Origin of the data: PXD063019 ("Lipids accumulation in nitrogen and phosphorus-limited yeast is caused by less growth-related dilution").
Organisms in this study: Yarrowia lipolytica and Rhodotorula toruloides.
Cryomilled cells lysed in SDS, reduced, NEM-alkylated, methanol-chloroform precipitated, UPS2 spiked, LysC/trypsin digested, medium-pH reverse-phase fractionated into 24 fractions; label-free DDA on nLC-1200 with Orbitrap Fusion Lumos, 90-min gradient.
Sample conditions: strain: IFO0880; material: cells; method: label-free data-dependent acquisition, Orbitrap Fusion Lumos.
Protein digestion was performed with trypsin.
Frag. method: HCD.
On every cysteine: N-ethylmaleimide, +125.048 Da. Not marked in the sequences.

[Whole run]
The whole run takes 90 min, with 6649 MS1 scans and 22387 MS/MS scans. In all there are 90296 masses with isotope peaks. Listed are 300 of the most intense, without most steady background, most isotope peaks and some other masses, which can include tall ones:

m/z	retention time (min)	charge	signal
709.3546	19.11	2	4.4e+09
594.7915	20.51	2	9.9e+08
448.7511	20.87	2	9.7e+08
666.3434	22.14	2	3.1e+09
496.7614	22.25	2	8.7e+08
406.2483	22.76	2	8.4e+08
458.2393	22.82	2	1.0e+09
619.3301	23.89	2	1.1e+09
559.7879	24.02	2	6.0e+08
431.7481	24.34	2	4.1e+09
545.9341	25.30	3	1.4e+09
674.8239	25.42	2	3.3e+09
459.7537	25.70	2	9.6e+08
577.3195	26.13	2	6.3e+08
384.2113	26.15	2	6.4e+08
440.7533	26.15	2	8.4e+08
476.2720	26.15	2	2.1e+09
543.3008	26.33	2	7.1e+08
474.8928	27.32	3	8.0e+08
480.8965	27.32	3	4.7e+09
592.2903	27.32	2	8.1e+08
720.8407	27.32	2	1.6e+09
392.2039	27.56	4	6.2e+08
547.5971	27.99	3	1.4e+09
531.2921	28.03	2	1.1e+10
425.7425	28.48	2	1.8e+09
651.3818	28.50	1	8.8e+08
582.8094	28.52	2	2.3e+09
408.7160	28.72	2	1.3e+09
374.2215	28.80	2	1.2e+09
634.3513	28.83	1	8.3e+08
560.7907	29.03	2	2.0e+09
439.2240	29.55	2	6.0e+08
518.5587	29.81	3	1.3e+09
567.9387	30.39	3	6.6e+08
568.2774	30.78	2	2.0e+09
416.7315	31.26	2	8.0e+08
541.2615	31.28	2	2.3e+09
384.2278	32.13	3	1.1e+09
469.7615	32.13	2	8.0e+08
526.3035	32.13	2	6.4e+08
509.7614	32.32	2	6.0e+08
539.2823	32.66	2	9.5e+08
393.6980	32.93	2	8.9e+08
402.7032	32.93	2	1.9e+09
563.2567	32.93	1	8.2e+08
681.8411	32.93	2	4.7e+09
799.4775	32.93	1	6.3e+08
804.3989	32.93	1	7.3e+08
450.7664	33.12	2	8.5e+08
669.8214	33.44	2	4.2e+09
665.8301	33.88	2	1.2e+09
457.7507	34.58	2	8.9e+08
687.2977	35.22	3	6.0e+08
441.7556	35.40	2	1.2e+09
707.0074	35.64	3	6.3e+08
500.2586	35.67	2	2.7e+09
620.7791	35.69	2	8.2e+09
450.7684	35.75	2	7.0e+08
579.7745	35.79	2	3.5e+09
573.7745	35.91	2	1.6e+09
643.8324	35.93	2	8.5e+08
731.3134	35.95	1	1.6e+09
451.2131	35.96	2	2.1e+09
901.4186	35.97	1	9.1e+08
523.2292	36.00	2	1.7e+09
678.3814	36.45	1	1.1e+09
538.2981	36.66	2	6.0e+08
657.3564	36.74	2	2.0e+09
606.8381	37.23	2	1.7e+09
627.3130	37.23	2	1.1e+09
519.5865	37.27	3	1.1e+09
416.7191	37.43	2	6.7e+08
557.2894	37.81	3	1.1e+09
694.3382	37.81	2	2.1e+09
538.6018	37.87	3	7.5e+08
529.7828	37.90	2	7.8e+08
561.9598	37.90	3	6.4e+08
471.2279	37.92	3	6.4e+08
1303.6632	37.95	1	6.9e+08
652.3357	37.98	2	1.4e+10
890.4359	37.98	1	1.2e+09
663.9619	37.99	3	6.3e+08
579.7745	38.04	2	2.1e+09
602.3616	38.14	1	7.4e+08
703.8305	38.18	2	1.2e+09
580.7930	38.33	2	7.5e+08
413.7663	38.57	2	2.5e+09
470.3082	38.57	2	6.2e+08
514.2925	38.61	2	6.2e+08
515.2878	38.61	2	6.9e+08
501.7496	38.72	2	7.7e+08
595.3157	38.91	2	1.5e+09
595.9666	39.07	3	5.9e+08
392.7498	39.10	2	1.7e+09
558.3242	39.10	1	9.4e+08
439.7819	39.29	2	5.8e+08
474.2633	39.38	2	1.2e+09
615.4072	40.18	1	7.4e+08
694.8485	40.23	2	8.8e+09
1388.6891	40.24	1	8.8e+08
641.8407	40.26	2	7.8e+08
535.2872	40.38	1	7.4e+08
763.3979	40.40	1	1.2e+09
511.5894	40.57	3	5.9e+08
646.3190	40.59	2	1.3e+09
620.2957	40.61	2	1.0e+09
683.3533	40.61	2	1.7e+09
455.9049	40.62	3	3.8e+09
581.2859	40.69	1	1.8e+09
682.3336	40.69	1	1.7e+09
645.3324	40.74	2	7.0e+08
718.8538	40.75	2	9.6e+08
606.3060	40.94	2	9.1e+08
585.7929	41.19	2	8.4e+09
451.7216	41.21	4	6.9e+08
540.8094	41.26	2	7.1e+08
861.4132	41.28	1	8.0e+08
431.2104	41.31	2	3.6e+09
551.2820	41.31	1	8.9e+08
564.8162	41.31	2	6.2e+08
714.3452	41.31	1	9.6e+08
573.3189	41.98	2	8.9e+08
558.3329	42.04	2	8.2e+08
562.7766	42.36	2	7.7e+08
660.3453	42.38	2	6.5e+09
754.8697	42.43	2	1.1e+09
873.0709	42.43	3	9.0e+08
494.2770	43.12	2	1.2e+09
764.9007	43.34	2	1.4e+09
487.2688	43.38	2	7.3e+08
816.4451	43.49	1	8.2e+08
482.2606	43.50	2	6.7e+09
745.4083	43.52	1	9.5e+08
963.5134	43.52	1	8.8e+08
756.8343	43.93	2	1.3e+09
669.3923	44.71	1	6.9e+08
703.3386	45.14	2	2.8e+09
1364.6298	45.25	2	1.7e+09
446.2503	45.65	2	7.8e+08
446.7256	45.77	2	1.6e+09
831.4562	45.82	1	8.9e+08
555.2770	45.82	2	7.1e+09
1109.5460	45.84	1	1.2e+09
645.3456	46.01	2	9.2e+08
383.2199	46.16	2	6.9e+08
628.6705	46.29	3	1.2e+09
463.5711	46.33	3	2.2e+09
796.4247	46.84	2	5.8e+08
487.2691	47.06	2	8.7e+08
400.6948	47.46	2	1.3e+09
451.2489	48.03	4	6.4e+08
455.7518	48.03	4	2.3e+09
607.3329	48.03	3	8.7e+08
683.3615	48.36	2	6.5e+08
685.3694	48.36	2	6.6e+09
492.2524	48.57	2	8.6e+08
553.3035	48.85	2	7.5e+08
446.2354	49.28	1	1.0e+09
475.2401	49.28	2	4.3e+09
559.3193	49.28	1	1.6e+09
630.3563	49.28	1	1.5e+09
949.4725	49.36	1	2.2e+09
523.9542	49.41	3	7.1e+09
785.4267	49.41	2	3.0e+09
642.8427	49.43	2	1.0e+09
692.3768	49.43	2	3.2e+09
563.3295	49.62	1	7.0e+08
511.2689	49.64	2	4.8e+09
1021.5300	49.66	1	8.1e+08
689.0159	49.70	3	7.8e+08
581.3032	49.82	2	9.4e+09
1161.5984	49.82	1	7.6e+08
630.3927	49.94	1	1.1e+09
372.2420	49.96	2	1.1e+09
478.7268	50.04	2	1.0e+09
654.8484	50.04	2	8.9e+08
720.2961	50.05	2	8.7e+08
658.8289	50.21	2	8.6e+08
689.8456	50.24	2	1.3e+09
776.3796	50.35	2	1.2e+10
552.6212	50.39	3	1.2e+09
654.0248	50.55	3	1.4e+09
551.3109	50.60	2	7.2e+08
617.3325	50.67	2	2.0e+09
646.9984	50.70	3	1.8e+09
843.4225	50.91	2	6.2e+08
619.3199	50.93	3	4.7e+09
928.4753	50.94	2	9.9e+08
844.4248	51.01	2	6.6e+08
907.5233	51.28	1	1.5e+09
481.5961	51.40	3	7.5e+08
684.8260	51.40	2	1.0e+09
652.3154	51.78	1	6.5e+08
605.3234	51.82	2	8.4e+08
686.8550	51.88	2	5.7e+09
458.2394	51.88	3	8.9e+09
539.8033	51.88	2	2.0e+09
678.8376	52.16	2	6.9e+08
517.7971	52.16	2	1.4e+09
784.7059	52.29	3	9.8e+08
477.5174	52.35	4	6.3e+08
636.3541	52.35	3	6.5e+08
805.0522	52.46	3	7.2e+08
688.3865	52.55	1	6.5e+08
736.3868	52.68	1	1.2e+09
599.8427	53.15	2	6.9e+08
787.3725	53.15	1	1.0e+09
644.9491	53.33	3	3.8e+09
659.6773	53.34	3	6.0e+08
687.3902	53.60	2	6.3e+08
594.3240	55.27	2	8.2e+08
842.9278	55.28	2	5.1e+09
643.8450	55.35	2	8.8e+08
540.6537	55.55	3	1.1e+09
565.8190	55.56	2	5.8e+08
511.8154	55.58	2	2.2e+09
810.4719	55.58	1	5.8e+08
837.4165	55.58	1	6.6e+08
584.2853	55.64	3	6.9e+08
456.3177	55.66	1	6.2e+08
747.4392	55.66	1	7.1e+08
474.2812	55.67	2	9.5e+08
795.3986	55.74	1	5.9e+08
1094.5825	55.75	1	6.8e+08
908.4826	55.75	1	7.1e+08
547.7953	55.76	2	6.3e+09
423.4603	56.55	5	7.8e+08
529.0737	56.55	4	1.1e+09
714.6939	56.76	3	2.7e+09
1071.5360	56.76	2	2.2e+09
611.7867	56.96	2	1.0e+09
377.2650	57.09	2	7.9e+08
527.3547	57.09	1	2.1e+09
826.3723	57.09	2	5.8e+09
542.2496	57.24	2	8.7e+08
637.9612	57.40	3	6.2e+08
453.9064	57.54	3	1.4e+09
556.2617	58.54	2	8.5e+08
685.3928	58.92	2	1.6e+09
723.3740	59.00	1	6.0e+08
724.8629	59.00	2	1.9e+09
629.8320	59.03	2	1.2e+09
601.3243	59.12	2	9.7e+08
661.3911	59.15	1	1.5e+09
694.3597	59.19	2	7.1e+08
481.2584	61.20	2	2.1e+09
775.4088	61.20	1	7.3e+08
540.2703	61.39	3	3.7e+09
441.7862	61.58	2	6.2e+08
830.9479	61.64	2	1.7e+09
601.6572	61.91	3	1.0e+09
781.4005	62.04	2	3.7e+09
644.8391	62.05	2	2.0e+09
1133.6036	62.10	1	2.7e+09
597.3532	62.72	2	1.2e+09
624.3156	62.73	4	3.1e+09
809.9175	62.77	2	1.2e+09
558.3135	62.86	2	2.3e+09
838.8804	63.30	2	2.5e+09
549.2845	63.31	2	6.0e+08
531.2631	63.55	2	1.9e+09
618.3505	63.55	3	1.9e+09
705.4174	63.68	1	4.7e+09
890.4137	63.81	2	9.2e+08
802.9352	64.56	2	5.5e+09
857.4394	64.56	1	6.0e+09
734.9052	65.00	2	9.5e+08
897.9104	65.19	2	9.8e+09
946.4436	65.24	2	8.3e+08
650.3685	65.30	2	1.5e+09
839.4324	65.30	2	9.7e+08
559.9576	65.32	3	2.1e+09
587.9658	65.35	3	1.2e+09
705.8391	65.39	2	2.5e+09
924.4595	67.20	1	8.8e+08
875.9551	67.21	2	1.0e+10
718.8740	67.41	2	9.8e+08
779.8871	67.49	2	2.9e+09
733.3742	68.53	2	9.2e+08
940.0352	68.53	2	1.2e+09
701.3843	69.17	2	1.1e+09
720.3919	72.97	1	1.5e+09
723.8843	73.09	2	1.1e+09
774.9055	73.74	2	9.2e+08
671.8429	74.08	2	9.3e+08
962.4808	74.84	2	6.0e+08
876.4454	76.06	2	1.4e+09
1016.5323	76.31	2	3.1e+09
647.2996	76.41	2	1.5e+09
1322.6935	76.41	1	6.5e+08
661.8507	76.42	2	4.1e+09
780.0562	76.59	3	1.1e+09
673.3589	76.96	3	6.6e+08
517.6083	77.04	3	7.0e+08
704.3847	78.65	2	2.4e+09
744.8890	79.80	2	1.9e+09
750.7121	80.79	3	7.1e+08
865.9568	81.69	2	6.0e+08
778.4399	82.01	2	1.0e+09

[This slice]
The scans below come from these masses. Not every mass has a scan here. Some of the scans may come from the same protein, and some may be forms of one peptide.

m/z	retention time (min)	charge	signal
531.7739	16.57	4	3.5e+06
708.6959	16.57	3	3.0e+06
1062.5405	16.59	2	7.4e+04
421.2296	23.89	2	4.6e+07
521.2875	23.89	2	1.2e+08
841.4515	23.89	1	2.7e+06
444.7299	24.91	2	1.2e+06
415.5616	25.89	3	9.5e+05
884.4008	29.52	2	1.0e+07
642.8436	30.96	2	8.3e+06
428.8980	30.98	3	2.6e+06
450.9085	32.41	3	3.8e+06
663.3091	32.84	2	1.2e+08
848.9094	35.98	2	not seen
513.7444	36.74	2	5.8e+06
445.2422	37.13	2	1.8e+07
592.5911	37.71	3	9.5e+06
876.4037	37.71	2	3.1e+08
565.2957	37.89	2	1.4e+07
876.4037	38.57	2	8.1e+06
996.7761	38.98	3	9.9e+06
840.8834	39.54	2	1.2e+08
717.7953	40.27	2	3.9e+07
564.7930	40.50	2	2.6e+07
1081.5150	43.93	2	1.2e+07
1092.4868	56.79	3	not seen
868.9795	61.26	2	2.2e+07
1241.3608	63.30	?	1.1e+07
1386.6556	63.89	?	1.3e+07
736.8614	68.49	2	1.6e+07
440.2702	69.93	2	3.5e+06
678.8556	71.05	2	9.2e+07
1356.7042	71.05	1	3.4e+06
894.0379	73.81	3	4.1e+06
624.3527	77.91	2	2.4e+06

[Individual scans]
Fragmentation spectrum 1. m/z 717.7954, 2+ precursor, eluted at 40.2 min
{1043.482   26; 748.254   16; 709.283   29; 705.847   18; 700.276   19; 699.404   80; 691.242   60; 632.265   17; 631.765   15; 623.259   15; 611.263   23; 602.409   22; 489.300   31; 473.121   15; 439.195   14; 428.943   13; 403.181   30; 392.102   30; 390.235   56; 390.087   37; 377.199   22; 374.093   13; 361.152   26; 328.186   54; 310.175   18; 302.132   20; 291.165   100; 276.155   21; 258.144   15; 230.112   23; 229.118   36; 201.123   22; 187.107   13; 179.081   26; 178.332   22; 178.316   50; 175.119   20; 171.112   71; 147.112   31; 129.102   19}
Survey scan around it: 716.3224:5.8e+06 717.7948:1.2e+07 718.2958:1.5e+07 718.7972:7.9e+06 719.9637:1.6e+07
Plausible peptides: no peptide assigned

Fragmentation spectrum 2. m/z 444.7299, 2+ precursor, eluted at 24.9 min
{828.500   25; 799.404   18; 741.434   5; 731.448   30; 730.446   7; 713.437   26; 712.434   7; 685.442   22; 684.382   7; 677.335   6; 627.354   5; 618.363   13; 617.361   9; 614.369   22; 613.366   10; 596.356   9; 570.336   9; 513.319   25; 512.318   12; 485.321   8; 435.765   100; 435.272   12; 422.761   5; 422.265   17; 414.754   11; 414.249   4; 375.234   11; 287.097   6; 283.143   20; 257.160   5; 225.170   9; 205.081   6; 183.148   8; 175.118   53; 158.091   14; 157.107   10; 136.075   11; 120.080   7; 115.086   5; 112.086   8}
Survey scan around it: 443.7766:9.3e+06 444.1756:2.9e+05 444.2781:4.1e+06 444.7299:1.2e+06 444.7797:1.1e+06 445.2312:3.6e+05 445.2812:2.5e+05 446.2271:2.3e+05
Plausible peptides:
  RGISVGGGDA, 90%
Assignments: 205.081: y2; 414.249: b4; 513.319: b5; 257.160: b5++; 570.336: b6; 627.354: b7; 684.382: b8; 799.404: b9; 485.321: a5; 112.086: R-NH3 immonium

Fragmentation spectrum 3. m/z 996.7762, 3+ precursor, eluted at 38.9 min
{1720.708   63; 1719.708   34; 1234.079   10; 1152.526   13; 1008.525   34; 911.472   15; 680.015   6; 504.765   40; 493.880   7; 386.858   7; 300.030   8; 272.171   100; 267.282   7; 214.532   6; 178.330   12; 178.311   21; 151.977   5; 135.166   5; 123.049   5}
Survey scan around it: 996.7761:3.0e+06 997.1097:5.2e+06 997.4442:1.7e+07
Plausible peptides:
  MSTDSYGYDQQRENAYAPPAPQQSQR, 60%
  none of these, 40%
Assignments: 911.472: y8; 1008.525: y9; 504.765: y9++; 1234.079: y21++

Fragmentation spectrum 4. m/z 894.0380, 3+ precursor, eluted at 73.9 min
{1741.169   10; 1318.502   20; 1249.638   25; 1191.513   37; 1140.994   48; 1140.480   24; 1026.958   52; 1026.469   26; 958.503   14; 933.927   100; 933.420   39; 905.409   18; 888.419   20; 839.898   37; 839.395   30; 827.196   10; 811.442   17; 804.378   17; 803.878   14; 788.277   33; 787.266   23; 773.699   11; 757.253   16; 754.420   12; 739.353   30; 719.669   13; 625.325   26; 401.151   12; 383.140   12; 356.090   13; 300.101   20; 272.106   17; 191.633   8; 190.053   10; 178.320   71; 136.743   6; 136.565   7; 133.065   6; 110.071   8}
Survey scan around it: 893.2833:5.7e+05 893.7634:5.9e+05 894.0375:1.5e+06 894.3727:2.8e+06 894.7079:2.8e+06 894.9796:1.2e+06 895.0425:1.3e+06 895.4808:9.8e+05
Plausible peptides:
  CATCGEGMAECPGHFGHIELSR, 99%
Assignments: 754.420: y6; 811.442: y7; 958.503: y8; 1249.638: y11; 625.325: y11++; 739.353: y12++; 803.878: y13++; 839.395: y14++; 933.420: y16++; 1026.469: y18++; 1140.480: y19++; 300.101: b2; 401.151: b3; 383.140: b3-H2O; 272.106: a2; 110.071: H immonium; 804.378: y13++ iso1; 839.898: y14++ iso1

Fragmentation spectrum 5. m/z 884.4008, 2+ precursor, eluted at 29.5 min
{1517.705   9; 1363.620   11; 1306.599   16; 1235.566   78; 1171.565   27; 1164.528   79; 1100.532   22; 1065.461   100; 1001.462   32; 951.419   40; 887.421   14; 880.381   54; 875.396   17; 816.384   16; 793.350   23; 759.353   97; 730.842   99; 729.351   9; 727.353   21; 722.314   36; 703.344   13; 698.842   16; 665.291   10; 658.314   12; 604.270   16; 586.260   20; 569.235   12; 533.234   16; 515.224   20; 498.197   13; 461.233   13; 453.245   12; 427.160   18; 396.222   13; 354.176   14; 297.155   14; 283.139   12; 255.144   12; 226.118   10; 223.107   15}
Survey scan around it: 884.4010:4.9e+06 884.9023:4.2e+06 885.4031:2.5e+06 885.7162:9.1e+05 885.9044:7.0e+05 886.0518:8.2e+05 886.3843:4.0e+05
Plausible peptides:
  SYGPGAAVNASAGGM[+15.9949]GQEK, 99%
Assignments: 461.233: y4; 665.291: y6; 722.314: y7; 793.350: y8; 880.381: y9; 951.419: y10; 1065.461: y11; 1164.528: y12; 1235.566: y13; 1306.599: y14; 1363.620: y15; 730.842: y16++; 1517.705: y17; 759.353: y17++; 533.234: b6; 604.270: b7; 703.344: b8; 658.314: y7-CH4SO; 729.351: y8-CH4SO; 816.384: y9-CH4SO; 887.421: y10-CH4SO; 1001.462: y11-CH4SO; 1100.532: y12-CH4SO; 1171.565: y13-CH4SO; 698.842: y16-CH4SO++; 727.353: y17-CH4SO++; 515.224: b6-H2O; 586.260: b7-H2O; 223.107: a2; 875.396: prec-H2O++; 226.118: int. PGA; 283.139: int. GPGA; 297.155: int. PGAA; 396.222: int. PGAAV

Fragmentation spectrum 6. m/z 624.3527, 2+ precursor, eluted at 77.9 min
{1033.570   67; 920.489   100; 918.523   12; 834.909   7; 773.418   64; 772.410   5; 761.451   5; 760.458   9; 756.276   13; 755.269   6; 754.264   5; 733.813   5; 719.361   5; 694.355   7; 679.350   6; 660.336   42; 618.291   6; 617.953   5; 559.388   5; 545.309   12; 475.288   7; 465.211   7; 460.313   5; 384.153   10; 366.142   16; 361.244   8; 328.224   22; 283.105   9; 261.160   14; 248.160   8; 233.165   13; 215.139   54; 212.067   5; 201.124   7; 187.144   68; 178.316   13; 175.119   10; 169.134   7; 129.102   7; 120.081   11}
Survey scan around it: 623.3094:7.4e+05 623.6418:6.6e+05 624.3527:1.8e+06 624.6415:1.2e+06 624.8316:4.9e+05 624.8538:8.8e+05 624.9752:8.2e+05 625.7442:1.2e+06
Plausible peptides:
  TLLFIDEIQR, 99%
Assignments: 175.119: y1; 545.309: y4; 660.336: y5; 773.418: y6; 920.489: y7; 1033.570: y8; 215.139: b2; 328.224: b3; 475.288: b4; 187.144: a2; 233.165: int. LF-CO; 261.160: int. LF; 120.081: F immonium

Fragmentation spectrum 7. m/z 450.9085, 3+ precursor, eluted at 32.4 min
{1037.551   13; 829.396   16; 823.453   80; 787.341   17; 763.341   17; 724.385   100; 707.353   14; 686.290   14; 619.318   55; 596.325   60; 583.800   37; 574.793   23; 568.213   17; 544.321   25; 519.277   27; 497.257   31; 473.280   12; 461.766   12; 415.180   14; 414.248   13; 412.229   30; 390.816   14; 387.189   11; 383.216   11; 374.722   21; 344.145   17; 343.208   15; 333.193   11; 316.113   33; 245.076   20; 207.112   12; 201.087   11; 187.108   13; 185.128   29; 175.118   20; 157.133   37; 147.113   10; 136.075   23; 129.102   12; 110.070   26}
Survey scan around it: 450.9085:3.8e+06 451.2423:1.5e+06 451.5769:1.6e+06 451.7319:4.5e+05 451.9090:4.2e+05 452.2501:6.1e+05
Plausible peptides:
  IAEDVVQVNHAR, 99%
Assignments: 175.118: y1; 383.216: y3; 497.257: y4; 596.325: y5; 724.385: y6; 823.453: y7; 412.229: y7++; 461.766: y8++; 1037.551: y9; 519.277: y9++; 583.800: y10++; 619.318: y11++; 185.128: b2; 707.353: y6-NH3; 574.793: y10-H2O++; 157.133: a2; 201.087: int. AE; 245.076: int. ED; 316.113: int. AED; 344.145: int. EDV; 415.180: int. AEDV; 110.070: H immonium

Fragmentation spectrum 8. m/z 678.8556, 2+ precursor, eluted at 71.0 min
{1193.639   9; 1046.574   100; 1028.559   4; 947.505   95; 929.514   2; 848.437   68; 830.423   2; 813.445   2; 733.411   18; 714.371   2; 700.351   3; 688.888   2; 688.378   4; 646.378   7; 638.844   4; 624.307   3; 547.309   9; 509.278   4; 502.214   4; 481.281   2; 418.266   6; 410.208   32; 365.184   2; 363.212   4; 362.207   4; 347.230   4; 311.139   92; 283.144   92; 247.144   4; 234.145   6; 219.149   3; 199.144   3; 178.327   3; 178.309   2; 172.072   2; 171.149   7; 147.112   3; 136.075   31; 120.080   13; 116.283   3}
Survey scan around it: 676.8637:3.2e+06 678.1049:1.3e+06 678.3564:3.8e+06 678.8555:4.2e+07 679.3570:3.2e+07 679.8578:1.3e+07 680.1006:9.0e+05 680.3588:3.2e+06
Plausible peptides:
  YFVVDSVEALSK, 99%
Assignments: 147.112: y1; 234.145: y2; 347.230: y3; 418.266: y4; 547.309: y5; 646.378: y6; 733.411: y7; 848.437: y8; 947.505: y9; 1046.574: y10; 1193.639: y11; 311.139: b2; 410.208: b3; 509.278: b4; 624.307: b5; 830.423: y8-H2O; 1028.559: y10-H2O; 283.144: a2; 481.281: a4; 171.149: int. VV-CO; 199.144: int. VV; 219.149: int. FV-CO; 247.144: int. FV; 120.080: F immonium; 136.075: Y immonium

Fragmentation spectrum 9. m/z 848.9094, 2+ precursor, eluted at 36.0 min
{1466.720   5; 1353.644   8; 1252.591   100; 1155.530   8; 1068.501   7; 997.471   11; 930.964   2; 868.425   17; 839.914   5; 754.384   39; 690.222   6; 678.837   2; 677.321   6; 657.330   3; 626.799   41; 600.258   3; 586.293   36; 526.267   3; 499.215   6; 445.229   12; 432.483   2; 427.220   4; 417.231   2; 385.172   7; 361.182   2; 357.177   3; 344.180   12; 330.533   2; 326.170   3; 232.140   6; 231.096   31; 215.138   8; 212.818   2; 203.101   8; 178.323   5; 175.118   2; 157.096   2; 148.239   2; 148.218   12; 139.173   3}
Plausible peptides:
  TELTPSAENPAPGAEGR, 99%
Assignments: 175.118: y1; 232.140: y2; 361.182: y3; 586.293: y6; 657.330: y7; 754.384: y8; 868.425: y9; 997.471: y10; 1068.501: y11; 1155.530: y12; 1252.591: y13; 626.799: y13++; 1353.644: y14; 677.321: y14++; 1466.720: y15; 231.096: b2; 344.180: b3; 445.229: b4; 326.170: b3-H2O; 427.220: b4-H2O; 203.101: a2; 417.231: a4; 839.914: prec-H2O++; 215.138: int. LT; 357.177: int. TPSA; 385.172: int. PSAE; 499.215: int. PSAEN

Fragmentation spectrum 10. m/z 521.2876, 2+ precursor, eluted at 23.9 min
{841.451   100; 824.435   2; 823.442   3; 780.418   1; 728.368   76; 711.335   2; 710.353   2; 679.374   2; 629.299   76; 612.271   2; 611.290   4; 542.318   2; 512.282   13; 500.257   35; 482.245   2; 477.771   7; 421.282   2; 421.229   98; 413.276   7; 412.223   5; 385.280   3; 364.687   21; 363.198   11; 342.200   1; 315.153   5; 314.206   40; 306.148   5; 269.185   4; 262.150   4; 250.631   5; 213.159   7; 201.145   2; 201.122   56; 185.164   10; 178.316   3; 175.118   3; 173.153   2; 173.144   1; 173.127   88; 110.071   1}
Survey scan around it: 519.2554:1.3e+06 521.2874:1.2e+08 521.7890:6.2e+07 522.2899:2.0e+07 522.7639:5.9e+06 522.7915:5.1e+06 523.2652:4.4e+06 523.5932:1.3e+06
Plausible peptides:
  SILVEHTSR, 99%
Assignments: 175.118: y1; 262.150: y2; 363.198: y3; 500.257: y4; 250.631: y4++; 629.299: y5; 315.153: y5++; 728.368: y6; 364.687: y6++; 841.451: y7; 421.229: y7++; 477.771: y8++; 201.122: b2; 314.206: b3; 413.276: b4; 542.318: b5; 679.374: b6; 780.418: b7; 482.245: y4-H2O; 611.290: y5-H2O; 612.271: y5-NH3; 306.148: y5-H2O++; 710.353: y6-H2O; 711.335: y6-NH3; 823.442: y7-H2O; 412.223: y7-H2O++; 173.127: a2; 385.280: a4; 512.282: prec-H2O++; 185.164: int. LV-CO; 213.159: int. LV; 342.200: int. LVE; 110.071: H immonium

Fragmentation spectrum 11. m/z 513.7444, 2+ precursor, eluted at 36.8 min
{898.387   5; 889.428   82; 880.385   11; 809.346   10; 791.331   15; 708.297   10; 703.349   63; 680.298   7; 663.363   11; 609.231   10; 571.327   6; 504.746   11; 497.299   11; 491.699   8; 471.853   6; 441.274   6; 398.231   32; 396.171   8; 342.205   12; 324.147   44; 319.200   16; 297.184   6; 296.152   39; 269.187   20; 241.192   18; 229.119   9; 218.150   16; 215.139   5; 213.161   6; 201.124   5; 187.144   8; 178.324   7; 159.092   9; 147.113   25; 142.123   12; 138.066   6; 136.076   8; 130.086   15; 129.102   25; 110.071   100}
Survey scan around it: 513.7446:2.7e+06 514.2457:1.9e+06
Plausible peptides:
  HWGCVTAK, 99%
Assignments: 147.113: y1; 218.150: y2; 319.200: y3; 703.349: y6; 889.428: y7; 324.147: b2; 609.231: b4; 708.297: b5; 809.346: b6; 880.385: b7; 129.102: y1-H2O; 130.086: y1-NH3; 201.124: y2-NH3; 791.331: b6-H2O; 396.171: b6-H2O++; 296.152: a2; 680.298: a5; 504.746: prec-H2O++; 110.071: H immonium; 159.092: W immonium

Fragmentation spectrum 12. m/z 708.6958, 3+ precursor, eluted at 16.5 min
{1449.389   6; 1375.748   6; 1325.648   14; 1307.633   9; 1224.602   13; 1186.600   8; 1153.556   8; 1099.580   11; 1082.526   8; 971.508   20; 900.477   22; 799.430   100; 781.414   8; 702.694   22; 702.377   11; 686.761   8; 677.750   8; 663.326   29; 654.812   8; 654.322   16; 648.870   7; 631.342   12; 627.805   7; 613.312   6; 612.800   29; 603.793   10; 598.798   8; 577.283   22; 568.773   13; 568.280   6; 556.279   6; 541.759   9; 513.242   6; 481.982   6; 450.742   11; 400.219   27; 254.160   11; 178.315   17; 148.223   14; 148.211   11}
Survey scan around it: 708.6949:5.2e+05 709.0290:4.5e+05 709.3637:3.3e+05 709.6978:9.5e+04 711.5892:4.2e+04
Plausible peptides:
  RPKPEENSSGAATPATAGSAPK, 90%
Assignments: 631.342: y7; 702.377: y8; 799.430: y9; 400.219: y9++; 900.477: y10; 450.742: y10++; 971.508: y11; 1099.580: y13; 1186.600: y14; 254.160: b2; 1082.526: b10; 541.759: b10++; 1153.556: b11; 577.283: b11++; 1224.602: b12; 612.800: b12++; 1325.648: b13; 663.326: b13++; 781.414: y9-H2O; 568.280: b11-H2O++; 568.773: b11-NH3++; 603.793: b12-H2O++; 1307.633: b13-H2O; 654.322: b13-H2O++; 654.812: b13-NH3++; 702.694: prec-H2O+++

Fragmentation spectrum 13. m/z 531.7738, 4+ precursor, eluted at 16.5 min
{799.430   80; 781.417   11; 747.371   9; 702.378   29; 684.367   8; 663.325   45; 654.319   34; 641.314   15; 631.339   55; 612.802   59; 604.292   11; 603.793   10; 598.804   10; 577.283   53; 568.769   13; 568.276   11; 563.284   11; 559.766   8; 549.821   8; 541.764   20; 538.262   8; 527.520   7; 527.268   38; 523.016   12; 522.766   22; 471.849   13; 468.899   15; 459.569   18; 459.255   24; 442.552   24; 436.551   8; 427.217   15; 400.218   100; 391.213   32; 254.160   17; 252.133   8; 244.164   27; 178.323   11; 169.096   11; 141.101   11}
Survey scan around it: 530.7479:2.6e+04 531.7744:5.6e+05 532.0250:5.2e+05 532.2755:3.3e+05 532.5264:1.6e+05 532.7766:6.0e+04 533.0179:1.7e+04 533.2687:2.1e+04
Same neutral mass as scan 12, in a different charge state and at about the same time. Shared peaks include scan 12's b10++, b11++, b12++, b13++, y7, y8, y9 and y9++.
Plausible peptides:
  RPKPEENSSGAATPATAGSAPK, 90%
Assignments: 244.164: y2; 459.255: y5; 631.339: y7; 702.378: y8; 799.430: y9; 400.218: y9++; 254.160: b2; 541.764: b10++; 577.283: b11++; 612.802: b12++; 663.325: b13++; 442.552: b13+++; 747.371: b15++; 684.367: y8-H2O; 781.417: y9-H2O; 391.213: y9-H2O++; 568.276: b11-H2O++; 568.769: b11-NH3++; 603.793: b12-H2O++; 604.292: b12-NH3++; 654.319: b13-H2O++; 527.268: prec-H2O++++; 527.520: prec-NH3++++; 141.101: int. PA-CO; 169.096: int. PA

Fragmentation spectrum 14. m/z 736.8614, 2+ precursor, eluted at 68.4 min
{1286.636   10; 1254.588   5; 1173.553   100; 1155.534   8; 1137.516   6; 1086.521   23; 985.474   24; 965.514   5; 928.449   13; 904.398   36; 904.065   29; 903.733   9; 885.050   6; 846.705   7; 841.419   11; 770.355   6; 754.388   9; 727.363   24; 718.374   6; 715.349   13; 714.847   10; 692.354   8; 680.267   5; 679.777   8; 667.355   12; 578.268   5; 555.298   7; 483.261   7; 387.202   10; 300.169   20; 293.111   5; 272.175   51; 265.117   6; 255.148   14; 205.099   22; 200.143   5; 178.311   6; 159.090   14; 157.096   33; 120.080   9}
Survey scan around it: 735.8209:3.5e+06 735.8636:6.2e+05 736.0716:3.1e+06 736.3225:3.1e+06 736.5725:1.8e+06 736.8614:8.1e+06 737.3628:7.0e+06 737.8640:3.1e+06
Plausible peptides:
  WLSTGSSSPFFTR, 99%
Assignments: 667.355: y5; 754.388: y6; 841.419: y7; 928.449: y8; 985.474: y9; 1086.521: y10; 1173.553: y11; 1286.636: y12; 300.169: b2; 387.202: b3; 1155.534: y11-H2O; 272.175: a2; 120.080: F immonium; 159.090: W immonium

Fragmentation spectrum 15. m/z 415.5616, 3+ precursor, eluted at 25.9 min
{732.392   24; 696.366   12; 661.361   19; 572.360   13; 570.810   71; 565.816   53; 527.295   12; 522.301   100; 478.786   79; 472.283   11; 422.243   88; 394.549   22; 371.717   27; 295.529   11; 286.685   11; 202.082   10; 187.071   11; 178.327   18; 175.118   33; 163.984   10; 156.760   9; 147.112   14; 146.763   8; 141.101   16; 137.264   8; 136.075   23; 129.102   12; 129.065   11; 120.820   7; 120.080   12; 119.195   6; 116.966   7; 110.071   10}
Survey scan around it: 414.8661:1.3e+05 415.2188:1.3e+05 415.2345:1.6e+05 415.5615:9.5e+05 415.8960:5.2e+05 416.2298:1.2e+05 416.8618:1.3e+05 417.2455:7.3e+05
Plausible peptides:
  NSSLTNRPSLR, 99%
Assignments: 175.118: y1; 472.283: y4; 371.717: y6++; 422.243: y7++; 478.786: y8++; 522.301: y9++; 565.816: y10++; 202.082: b2

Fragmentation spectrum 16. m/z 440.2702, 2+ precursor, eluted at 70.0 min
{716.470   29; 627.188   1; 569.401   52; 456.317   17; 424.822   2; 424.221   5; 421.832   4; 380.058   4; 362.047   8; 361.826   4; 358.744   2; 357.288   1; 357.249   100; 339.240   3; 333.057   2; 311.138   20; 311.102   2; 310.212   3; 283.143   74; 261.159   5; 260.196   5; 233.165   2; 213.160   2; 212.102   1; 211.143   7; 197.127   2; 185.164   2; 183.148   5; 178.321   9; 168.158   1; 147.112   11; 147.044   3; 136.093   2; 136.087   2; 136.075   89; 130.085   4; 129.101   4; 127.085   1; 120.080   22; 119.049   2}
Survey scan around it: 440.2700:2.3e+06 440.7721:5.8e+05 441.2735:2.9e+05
Plausible peptides: unassigned

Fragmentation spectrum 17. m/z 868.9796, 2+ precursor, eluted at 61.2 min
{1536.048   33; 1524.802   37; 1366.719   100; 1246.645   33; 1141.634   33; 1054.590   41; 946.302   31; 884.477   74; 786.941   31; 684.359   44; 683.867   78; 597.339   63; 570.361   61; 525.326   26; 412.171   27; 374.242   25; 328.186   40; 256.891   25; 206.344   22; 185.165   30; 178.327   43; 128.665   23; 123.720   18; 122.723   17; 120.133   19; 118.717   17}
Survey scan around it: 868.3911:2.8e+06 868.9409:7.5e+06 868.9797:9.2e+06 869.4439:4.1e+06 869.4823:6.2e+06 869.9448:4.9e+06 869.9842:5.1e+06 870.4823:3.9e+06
Plausible peptides:
  LVASPQSGISLSPPVER, 90%
Assignments: 597.339: y5; 684.359: y6; 884.477: y8; 1054.590: y10; 1141.634: y11; 1366.719: y13; 683.867: y13++; 1524.802: y15; 185.165: a2

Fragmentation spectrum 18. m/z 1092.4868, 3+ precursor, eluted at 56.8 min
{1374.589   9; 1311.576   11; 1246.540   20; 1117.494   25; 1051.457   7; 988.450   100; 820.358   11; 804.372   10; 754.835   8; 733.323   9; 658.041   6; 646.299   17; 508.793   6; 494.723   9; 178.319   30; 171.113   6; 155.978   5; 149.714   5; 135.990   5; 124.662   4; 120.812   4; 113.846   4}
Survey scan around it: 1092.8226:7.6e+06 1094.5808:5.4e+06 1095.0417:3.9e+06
Plausible peptides:
  ASPSPYGSHEQGLNTVFEQEEPASSPEMNR, 90%
Assignments: 646.299: y5; 733.323: y6; 820.358: y7; 988.450: y9; 494.723: y9++; 1117.494: y10; 1246.540: y11; 1374.589: y12; 1311.576: b13; 754.835: b15-H2O++; 804.372: b16-H2O++; 171.113: int. GL

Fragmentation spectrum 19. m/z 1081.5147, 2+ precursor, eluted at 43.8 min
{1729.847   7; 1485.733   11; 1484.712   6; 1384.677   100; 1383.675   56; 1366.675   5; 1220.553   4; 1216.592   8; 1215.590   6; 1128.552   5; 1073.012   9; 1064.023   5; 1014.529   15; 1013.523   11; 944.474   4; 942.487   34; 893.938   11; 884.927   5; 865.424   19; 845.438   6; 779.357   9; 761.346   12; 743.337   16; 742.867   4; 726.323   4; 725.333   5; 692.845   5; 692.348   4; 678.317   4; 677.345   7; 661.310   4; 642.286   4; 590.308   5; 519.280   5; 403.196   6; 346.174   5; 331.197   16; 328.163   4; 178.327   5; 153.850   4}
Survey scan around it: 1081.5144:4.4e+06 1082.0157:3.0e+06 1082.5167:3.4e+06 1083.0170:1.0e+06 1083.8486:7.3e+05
Plausible peptides:
  SSTTGPFTPASDAPPASASTPSK, 99%
Assignments: 331.197: y3; 519.280: y5; 590.308: y6; 677.345: y7; 845.438: y9; 942.487: y10; 1013.523: y11; 1128.552: y12; 1215.590: y13; 1383.675: y15; 692.348: y15++; 1484.712: y16; 742.867: y16++; 678.317: b7; 779.357: b8; 1220.553: b13; 884.927: y19-NH3++; 761.346: b8-H2O; 1073.012: prec-NH3++; 328.163: int. PFT-H2O; 346.174: int. PFT; 403.196: int. TGPF; 692.845: y15++ iso1; 1216.592: y13 iso1

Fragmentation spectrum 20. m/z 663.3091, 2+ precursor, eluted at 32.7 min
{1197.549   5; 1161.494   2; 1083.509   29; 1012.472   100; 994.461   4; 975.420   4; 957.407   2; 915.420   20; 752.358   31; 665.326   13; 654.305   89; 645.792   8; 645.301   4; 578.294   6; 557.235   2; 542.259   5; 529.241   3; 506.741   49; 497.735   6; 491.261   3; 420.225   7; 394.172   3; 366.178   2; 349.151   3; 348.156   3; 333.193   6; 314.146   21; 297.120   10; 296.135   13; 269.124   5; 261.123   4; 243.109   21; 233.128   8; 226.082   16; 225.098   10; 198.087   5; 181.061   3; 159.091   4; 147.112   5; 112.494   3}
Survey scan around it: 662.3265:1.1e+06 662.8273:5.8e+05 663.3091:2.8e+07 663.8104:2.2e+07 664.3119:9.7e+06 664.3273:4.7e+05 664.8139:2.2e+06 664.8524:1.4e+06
Plausible peptides:
  QNAPYSSSASWK, 99%
Assignments: 147.112: y1; 333.193: y2; 420.225: y3; 491.261: y4; 578.294: y5; 665.326: y6; 752.358: y7; 915.420: y8; 1012.472: y9; 506.741: y9++; 1083.509: y10; 542.259: y10++; 1197.549: y11; 243.109: b2; 314.146: b3; 994.461: y9-H2O; 497.735: y9-H2O++; 225.098: b2-H2O; 226.082: b2-NH3; 296.135: b3-H2O; 297.120: b3-NH3; 394.172: b4-NH3; 557.235: b5-NH3; 975.420: b10-H2O; 1161.494: b11-H2O; 654.305: prec-H2O++; 233.128: int. PY-CO; 261.123: int. PY; 348.156: int. PYS; 159.091: W immonium

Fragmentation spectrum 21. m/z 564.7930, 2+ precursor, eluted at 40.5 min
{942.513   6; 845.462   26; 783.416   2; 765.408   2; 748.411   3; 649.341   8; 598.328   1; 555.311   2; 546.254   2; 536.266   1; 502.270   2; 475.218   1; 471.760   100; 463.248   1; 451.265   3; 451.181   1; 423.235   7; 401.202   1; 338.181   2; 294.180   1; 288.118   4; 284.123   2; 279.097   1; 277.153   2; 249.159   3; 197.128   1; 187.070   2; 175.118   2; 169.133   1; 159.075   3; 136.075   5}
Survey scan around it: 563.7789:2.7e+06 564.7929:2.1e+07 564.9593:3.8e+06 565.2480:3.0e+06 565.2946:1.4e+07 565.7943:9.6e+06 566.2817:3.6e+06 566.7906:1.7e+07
Plausible peptides:
  DAPPVFQAQR, 99%
Assignments: 175.118: y1; 502.270: y4; 649.341: y5; 748.411: y6; 845.462: y7; 423.235: y7++; 942.513: y8; 471.760: y8++; 187.070: b2; 284.123: b3; 463.248: y8-NH3++; 159.075: a2; 169.133: int. PV-CO; 197.128: int. PV; 294.180: int. PPV

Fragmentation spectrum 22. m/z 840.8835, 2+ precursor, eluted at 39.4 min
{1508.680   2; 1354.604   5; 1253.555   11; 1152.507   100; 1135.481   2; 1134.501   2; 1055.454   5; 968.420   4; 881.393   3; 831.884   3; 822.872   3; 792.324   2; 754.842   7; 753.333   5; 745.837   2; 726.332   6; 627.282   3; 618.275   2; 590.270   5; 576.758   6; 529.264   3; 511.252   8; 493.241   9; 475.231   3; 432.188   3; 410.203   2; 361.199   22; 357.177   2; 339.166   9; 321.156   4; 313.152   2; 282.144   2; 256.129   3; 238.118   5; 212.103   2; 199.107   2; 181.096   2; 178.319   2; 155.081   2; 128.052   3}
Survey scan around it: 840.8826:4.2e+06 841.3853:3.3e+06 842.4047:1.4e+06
Plausible peptides:
  ATGPTTPSSQYGGDWR, 99%
Assignments: 361.199: y2; 590.270: y5; 753.333: y6; 881.393: y7; 968.420: y8; 1055.454: y9; 1152.507: y10; 576.758: y10++; 1253.555: y11; 627.282: y11++; 1354.604: y12; 726.332: y13++; 1508.680: y14; 754.842: y14++; 529.264: b6; 1134.501: y10-H2O; 1135.481: y10-NH3; 618.275: y11-H2O++; 745.837: y14-H2O++; 155.081: b2-H2O; 212.103: b3-H2O; 410.203: b5-H2O; 511.252: b6-H2O; 831.884: prec-H2O++; 181.096: int. PT-H2O; 199.107: int. PT; 238.118: int. TGP-H2O; 256.129: int. TGP; 357.177: int. TGPT

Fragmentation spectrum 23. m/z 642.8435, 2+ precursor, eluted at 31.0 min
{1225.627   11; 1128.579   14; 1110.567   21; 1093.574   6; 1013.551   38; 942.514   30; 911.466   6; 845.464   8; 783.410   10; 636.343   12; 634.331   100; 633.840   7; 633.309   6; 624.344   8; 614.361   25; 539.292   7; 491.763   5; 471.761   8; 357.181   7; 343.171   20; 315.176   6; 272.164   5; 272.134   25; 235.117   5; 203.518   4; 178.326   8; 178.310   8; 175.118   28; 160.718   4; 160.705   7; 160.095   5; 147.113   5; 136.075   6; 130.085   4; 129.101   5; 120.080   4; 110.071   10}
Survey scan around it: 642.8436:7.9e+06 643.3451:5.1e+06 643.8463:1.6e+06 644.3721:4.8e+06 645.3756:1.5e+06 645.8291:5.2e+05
Relative to scan 21, this peptide measures about 156.10 Da heavier. Recurring here: that scan's y1, y7, y8 and y8++. Moved by the same mass: scan 21's b2 to 343.171 (b3 here).
Plausible peptides:
  RDAPPVFQAQR, 99%
Assignments: 175.118: y1; 845.464: y7; 942.514: y8; 471.761: y8++; 1013.551: y9; 1128.579: y10; 272.134: b2; 343.171: b3; 636.343: b6; 783.410: b7; 911.466: b8; 491.763: b9++; 1110.567: b10; 315.176: a3; 633.840: prec-H2O++; 634.331: prec-NH3++; 120.080: F immonium

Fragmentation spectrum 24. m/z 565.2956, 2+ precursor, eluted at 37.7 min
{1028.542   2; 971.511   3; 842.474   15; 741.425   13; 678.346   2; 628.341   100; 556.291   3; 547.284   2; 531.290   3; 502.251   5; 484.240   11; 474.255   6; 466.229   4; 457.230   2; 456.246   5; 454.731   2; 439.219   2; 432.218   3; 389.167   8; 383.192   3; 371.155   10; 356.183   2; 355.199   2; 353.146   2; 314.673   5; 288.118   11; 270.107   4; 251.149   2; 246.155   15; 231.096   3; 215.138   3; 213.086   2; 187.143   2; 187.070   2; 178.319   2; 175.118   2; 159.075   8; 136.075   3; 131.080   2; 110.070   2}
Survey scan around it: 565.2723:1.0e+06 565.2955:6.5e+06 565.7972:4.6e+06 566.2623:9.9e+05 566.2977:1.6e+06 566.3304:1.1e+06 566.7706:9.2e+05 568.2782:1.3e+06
Plausible peptides:
  TGETLPVADAR, 99%
Assignments: 175.118: y1; 246.155: y2; 432.218: y4; 531.290: y5; 628.341: y6; 314.673: y6++; 741.425: y7; 842.474: y8; 971.511: y9; 1028.542: y10; 159.075: b2; 288.118: b3; 389.167: b4; 502.251: b5; 270.107: b3-H2O; 371.155: b4-H2O; 484.240: b5-H2O; 131.080: a2; 474.255: a5; 556.291: prec-H2O++; 187.070: int. GE; 187.143: int. TL-CO; 213.086: int. ET-H2O; 215.138: int. TL; 231.096: int. ET; 383.192: int. PVAD

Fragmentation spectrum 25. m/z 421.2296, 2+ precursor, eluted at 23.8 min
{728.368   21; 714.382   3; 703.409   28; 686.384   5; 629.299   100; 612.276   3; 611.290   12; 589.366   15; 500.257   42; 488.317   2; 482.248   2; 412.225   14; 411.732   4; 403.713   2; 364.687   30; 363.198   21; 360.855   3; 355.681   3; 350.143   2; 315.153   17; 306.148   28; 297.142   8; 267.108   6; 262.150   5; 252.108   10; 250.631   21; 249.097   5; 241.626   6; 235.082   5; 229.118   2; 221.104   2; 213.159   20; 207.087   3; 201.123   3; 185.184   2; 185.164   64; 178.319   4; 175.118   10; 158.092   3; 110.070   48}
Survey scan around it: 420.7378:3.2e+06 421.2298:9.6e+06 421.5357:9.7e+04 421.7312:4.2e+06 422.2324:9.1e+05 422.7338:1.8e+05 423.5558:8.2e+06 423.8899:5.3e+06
Compared with scan 10, the neutral mass is about 200.12 Da lighter. The two peak together, so the shorter may have broken off the longer in the ion source. Recurring here: scan 10's y2, y3, y4, y4++, y5, y5++, y6 and y6++. Moved by the same mass: scan 10's b4 to 213.159 (b2 here).
Plausible peptides:
  LVEHTSR, 99%
Assignments: 175.118: y1; 262.150: y2; 363.198: y3; 500.257: y4; 250.631: y4++; 629.299: y5; 315.153: y5++; 728.368: y6; 364.687: y6++; 213.159: b2; 158.092: y1-NH3; 482.248: y4-H2O; 241.626: y4-H2O++; 611.290: y5-H2O; 612.276: y5-NH3; 306.148: y5-H2O++; 355.681: y6-H2O++; 185.164: a2; 412.225: prec-H2O++; 201.123: int. VE-CO; 229.118: int. VE; 249.097: int. EH-H2O; 267.108: int. EH; 110.070: H immonium

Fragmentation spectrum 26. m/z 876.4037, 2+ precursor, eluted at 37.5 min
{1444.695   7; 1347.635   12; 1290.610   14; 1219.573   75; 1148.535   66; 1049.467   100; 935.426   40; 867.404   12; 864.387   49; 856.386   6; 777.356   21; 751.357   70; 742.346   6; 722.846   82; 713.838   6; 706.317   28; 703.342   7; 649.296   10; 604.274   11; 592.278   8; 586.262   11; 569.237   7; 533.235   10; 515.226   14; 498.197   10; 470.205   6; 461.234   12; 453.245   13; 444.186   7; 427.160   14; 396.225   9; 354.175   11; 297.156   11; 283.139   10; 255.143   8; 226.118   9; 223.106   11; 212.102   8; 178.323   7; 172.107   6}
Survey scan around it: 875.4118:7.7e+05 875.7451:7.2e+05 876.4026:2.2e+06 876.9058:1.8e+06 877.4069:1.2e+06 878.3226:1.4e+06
Against scan 5, this peptide measures about 15.99 Da lighter. Shared peaks include scan 5's b6, b7, b8 and y4. Moved by the same mass: that scan's y6 to 649.296, y7 to 706.317, y8 to 777.356, y9 to 864.387, y10 to 935.426.
Plausible peptides:
  SYGPGAAVNASAGGMGQEK, 99%
Assignments: 461.234: y4; 592.278: y5; 649.296: y6; 706.317: y7; 777.356: y8; 864.387: y9; 935.426: y10; 1049.467: y11; 1148.535: y12; 1219.573: y13; 1290.610: y14; 1347.635: y15; 1444.695: y16; 722.846: y16++; 751.357: y17++; 533.235: b6; 604.274: b7; 703.342: b8; 713.838: y16-H2O++; 742.346: y17-H2O++; 444.186: b5-H2O; 515.226: b6-H2O; 586.262: b7-H2O; 223.106: a2; 867.404: prec-H2O++; 212.102: int. GPG; 226.118: int. PGA; 283.139: int. GPGA; 297.156: int. PGAA; 396.225: int. PGAAV

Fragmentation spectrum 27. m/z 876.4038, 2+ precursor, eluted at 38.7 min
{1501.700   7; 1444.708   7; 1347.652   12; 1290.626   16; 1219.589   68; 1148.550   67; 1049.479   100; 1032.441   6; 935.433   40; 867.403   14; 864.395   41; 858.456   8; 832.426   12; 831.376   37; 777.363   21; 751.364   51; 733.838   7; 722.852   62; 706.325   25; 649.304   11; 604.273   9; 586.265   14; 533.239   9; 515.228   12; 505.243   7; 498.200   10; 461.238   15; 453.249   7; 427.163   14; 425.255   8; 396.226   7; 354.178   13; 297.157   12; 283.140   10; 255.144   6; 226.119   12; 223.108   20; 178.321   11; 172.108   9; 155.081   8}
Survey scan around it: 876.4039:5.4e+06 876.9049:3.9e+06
The same precursor as scan 26. Shared peaks include that scan's y11, y12, y13, y14, y15, y16, y16++ and y17++.
Plausible peptides:
  SYGPGAAVNASAGGMGQEK, 99%
Assignments: 461.238: y4; 649.304: y6; 706.325: y7; 777.363: y8; 864.395: y9; 935.433: y10; 1049.479: y11; 1148.550: y12; 1219.589: y13; 1290.626: y14; 1347.652: y15; 1444.708: y16; 722.852: y16++; 1501.700: y17; 751.364: y17++; 533.239: b6; 604.273: b7; 1032.441: y11-NH3; 515.228: b6-H2O; 586.265: b7-H2O; 223.108: a2; 505.243: a6; 867.403: prec-H2O++; 226.119: int. PGA; 297.157: int. PGAA; 396.226: int. PGAAV

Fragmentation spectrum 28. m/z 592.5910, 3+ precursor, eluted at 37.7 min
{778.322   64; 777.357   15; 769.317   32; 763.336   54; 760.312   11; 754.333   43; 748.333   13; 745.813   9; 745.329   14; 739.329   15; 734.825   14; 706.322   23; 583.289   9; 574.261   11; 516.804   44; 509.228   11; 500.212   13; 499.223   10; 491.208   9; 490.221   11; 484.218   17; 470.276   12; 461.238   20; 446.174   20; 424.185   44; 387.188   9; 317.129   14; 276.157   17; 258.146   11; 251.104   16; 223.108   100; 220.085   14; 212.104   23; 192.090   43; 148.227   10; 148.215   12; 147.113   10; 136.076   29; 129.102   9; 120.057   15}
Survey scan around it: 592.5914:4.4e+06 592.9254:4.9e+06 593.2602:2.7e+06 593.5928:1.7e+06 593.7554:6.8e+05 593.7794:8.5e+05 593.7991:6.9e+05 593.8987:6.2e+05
Plausible peptides: unassigned

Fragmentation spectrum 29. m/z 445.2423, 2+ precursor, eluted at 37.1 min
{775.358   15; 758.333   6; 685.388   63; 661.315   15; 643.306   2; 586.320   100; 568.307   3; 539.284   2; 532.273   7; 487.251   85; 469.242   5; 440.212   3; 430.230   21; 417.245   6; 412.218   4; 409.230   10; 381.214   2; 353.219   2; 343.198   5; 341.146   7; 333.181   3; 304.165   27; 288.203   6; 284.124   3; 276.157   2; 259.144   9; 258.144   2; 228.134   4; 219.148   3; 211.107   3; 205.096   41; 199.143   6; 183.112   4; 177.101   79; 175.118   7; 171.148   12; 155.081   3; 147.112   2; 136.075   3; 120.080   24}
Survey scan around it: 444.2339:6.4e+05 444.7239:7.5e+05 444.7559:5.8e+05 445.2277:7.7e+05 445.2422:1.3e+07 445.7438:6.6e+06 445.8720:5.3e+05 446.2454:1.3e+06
Plausible peptides:
  GFVVGPGEK, 99%
Assignments: 147.112: y1; 276.157: y2; 333.181: y3; 430.230: y4; 487.251: y5; 586.320: y6; 685.388: y7; 343.198: y7++; 205.096: b2; 304.165: b3; 258.144: y2-H2O; 412.218: y4-H2O; 469.242: y5-H2O; 568.307: y6-H2O; 177.101: a2; 155.081: int. GP; 171.148: int. VV-CO; 199.143: int. VV; 284.124: int. PGE; 341.146: int. GPGE; 353.219: int. VVGP; 120.080: F immonium

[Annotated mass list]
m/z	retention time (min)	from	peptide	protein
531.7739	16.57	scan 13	RPKPEENSSGAATPATAGSAPK	Protein transport protein sec16 (A0A0K3CCZ0)
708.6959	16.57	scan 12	RPKPEENSSGAATPATAGSAPK	Protein transport protein sec16 (A0A0K3CCZ0)
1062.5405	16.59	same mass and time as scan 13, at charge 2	RPKPEENSSGAATPATAGSAPK	Protein transport protein sec16 (A0A0K3CCZ0)
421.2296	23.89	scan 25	LVEHTSR	cAMP-dependent protein kinase regulatory subunit (A0A0K3CD72)
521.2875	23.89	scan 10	SILVEHTSR	cAMP-dependent protein kinase regulatory subunit (A0A0K3CD72)
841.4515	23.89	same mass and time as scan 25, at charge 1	LVEHTSR	cAMP-dependent protein kinase regulatory subunit (A0A0K3CD72)
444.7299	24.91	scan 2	RGISVGGGDA	cAMP-dependent protein kinase regulatory subunit (A0A0K3CD72)
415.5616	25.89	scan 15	NSSLTNRPSLR	BY PROTMAP: gi|647395577|emb|CDR37101.1| RHTO0S02e10792g1_1 [Rhodosporidium toruloides] (A0A0K3CAT2)
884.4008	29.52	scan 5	SYGPGAAVNASAGGM[+15.9949]GQEK	cAMP-dependent protein kinase regulatory subunit (A0A0K3CD72)
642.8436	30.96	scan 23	RDAPPVFQAQR	P-loop containing nucleoside triphosphate hydrolase protein (A0A0K3CKU9)
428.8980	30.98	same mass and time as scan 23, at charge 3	RDAPPVFQAQR	P-loop containing nucleoside triphosphate hydrolase protein (A0A0K3CKU9)
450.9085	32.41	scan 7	IAEDVVQVNHAR	RNA pol II accessory factor, Cdc73 family-domain containing protein (A0A0K3CRG5)
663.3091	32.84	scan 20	QNAPYSSSASWK	DNA-directed RNA polymerase subunit (A0A0K3CFM9)
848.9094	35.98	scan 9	TELTPSAENPAPGAEGR	Protein transport protein sec16 (A0A0K3CCZ0)
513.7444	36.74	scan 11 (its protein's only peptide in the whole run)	HWGCVTAK	PARP-type domain-containing protein (A0A2T0A3Y2) (rests on one peptide)
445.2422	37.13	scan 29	GFVVGPGEK	RNA pol II accessory factor, Cdc73 family-domain containing protein (A0A0K3CRG5)
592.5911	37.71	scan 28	unassigned	-
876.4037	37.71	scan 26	SYGPGAAVNASAGGMGQEK	cAMP-dependent protein kinase regulatory subunit (A0A0K3CD72)
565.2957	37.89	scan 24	TGETLPVADAR	AAA+ ATPase domain-containing protein (A0A2T0AI63)
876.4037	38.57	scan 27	SYGPGAAVNASAGGMGQEK	cAMP-dependent protein kinase regulatory subunit (A0A0K3CD72)
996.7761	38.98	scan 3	MSTDSYGYDQQRENAYAPPAPQQSQR (uncertain)	Protein transport protein sec16 (A0A0K3CCZ0), if the peptide is right
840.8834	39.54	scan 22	ATGPTTPSSQYGGDWR	Protein transport protein sec16 (A0A0K3CCZ0)
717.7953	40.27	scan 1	unassigned	-
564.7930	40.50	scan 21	DAPPVFQAQR	P-loop containing nucleoside triphosphate hydrolase protein (A0A0K3CKU9)
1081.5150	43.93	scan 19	SSTTGPFTPASDAPPASASTPSK	BY PROTMAP: gi|647395577|emb|CDR37101.1| RHTO0S02e10792g1_1 [Rhodosporidium toruloides] (A0A0K3CAT2)
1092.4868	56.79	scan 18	ASPSPYGSHEQGLNTVFEQEEPASSPEMNR	Protein transport protein sec16 (A0A0K3CCZ0)
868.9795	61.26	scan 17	LVASPQSGISLSPPVER	BY PROTMAP: gi|647395577|emb|CDR37101.1| RHTO0S02e10792g1_1 [Rhodosporidium toruloides] (A0A0K3CAT2)
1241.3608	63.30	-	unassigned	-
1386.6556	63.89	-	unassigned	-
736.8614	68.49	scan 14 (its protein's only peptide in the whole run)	WLSTGSSSPFFTR	BY PROTMAP: gi|472584820|gb|EMS22395.1| protein of auxin efflux carrier family [Rhodosporidium toruloides NP11] gi|647401045|emb|CDR46984.1| RHTO0S13e04412g1_1 [Rhodosporidium toruloides] (A0A0K3CW30) (rests on one peptide)
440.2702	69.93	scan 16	unassigned	-
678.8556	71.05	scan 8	YFVVDSVEALSK	RNA pol II accessory factor, Cdc73 family-domain containing protein (A0A0K3CRG5)
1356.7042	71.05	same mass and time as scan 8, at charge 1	YFVVDSVEALSK	RNA pol II accessory factor, Cdc73 family-domain containing protein (A0A0K3CRG5)
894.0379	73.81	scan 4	CATCGEGMAECPGHFGHIELSR	DNA-directed RNA polymerase subunit (A0A0K3CFM9)
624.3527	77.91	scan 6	TLLFIDEIQR	AAA+ ATPase domain-containing protein (A0A2T0AI63)

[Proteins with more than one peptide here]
- Scans 2, 5, 10, 25, 26 and 27: 4 peptides of cAMP-dependent protein kinase regulatory subunit (FGENESH: predicted gene_6.472, A0A0K3CD72). These scans cover residues 365-373, 511-529 and 542-551 of its 551 residues.
- Scans 4 and 20: 2 peptides of DNA-directed RNA polymerase subunit (FGENESH: predicted gene_6.88, A0A0K3CFM9). These scans cover residues 69-90 and 1754-1765 of its 1766 residues.
- Scans 6 and 24: 2 peptides of AAA+ ATPase domain-containing protein (AAT19DRAFT_8764, A0A2T0AI63). These scans cover residues 251-260 and 329-339 of its 685 residues.
- Scans 7, 8 and 29: 3 peptides of RNA pol II accessory factor, Cdc73 family-domain containing protein (FGENESH: predicted gene_15.227, A0A0K3CRG5). These scans cover residues 187-195, 309-320 and 342-353 of its 452 residues.
- Scans 9, 12, 13, 18 and 22: 4 peptides of Protein transport protein sec16 (FGENESH: predicted gene_6.397, A0A0K3CCZ0). These scans cover residues 43-72, 1113-1128, 1536-1552 and 2074-2095 of its 2264 residues. Scan 3 may belong here too.
- Scans 15, 17 and 19: 3 peptides of BY PROTMAP: gi|647395577|emb|CDR37101.1| RHTO0S02e10792g1_1 [Rhodosporidium toruloides] (FGENESH: predicted gene_1.112, A0A0K3CAT2). These scans cover residues 348-364, 837-859 and 1038-1048 of its 1586 residues.
- Scans 21 and 23: 2 peptides of P-loop containing nucleoside triphosphate hydrolase protein (FGENESH: predicted gene_9.292, A0A0K3CKU9). These scans cover residues 32-42 of its 570 residues.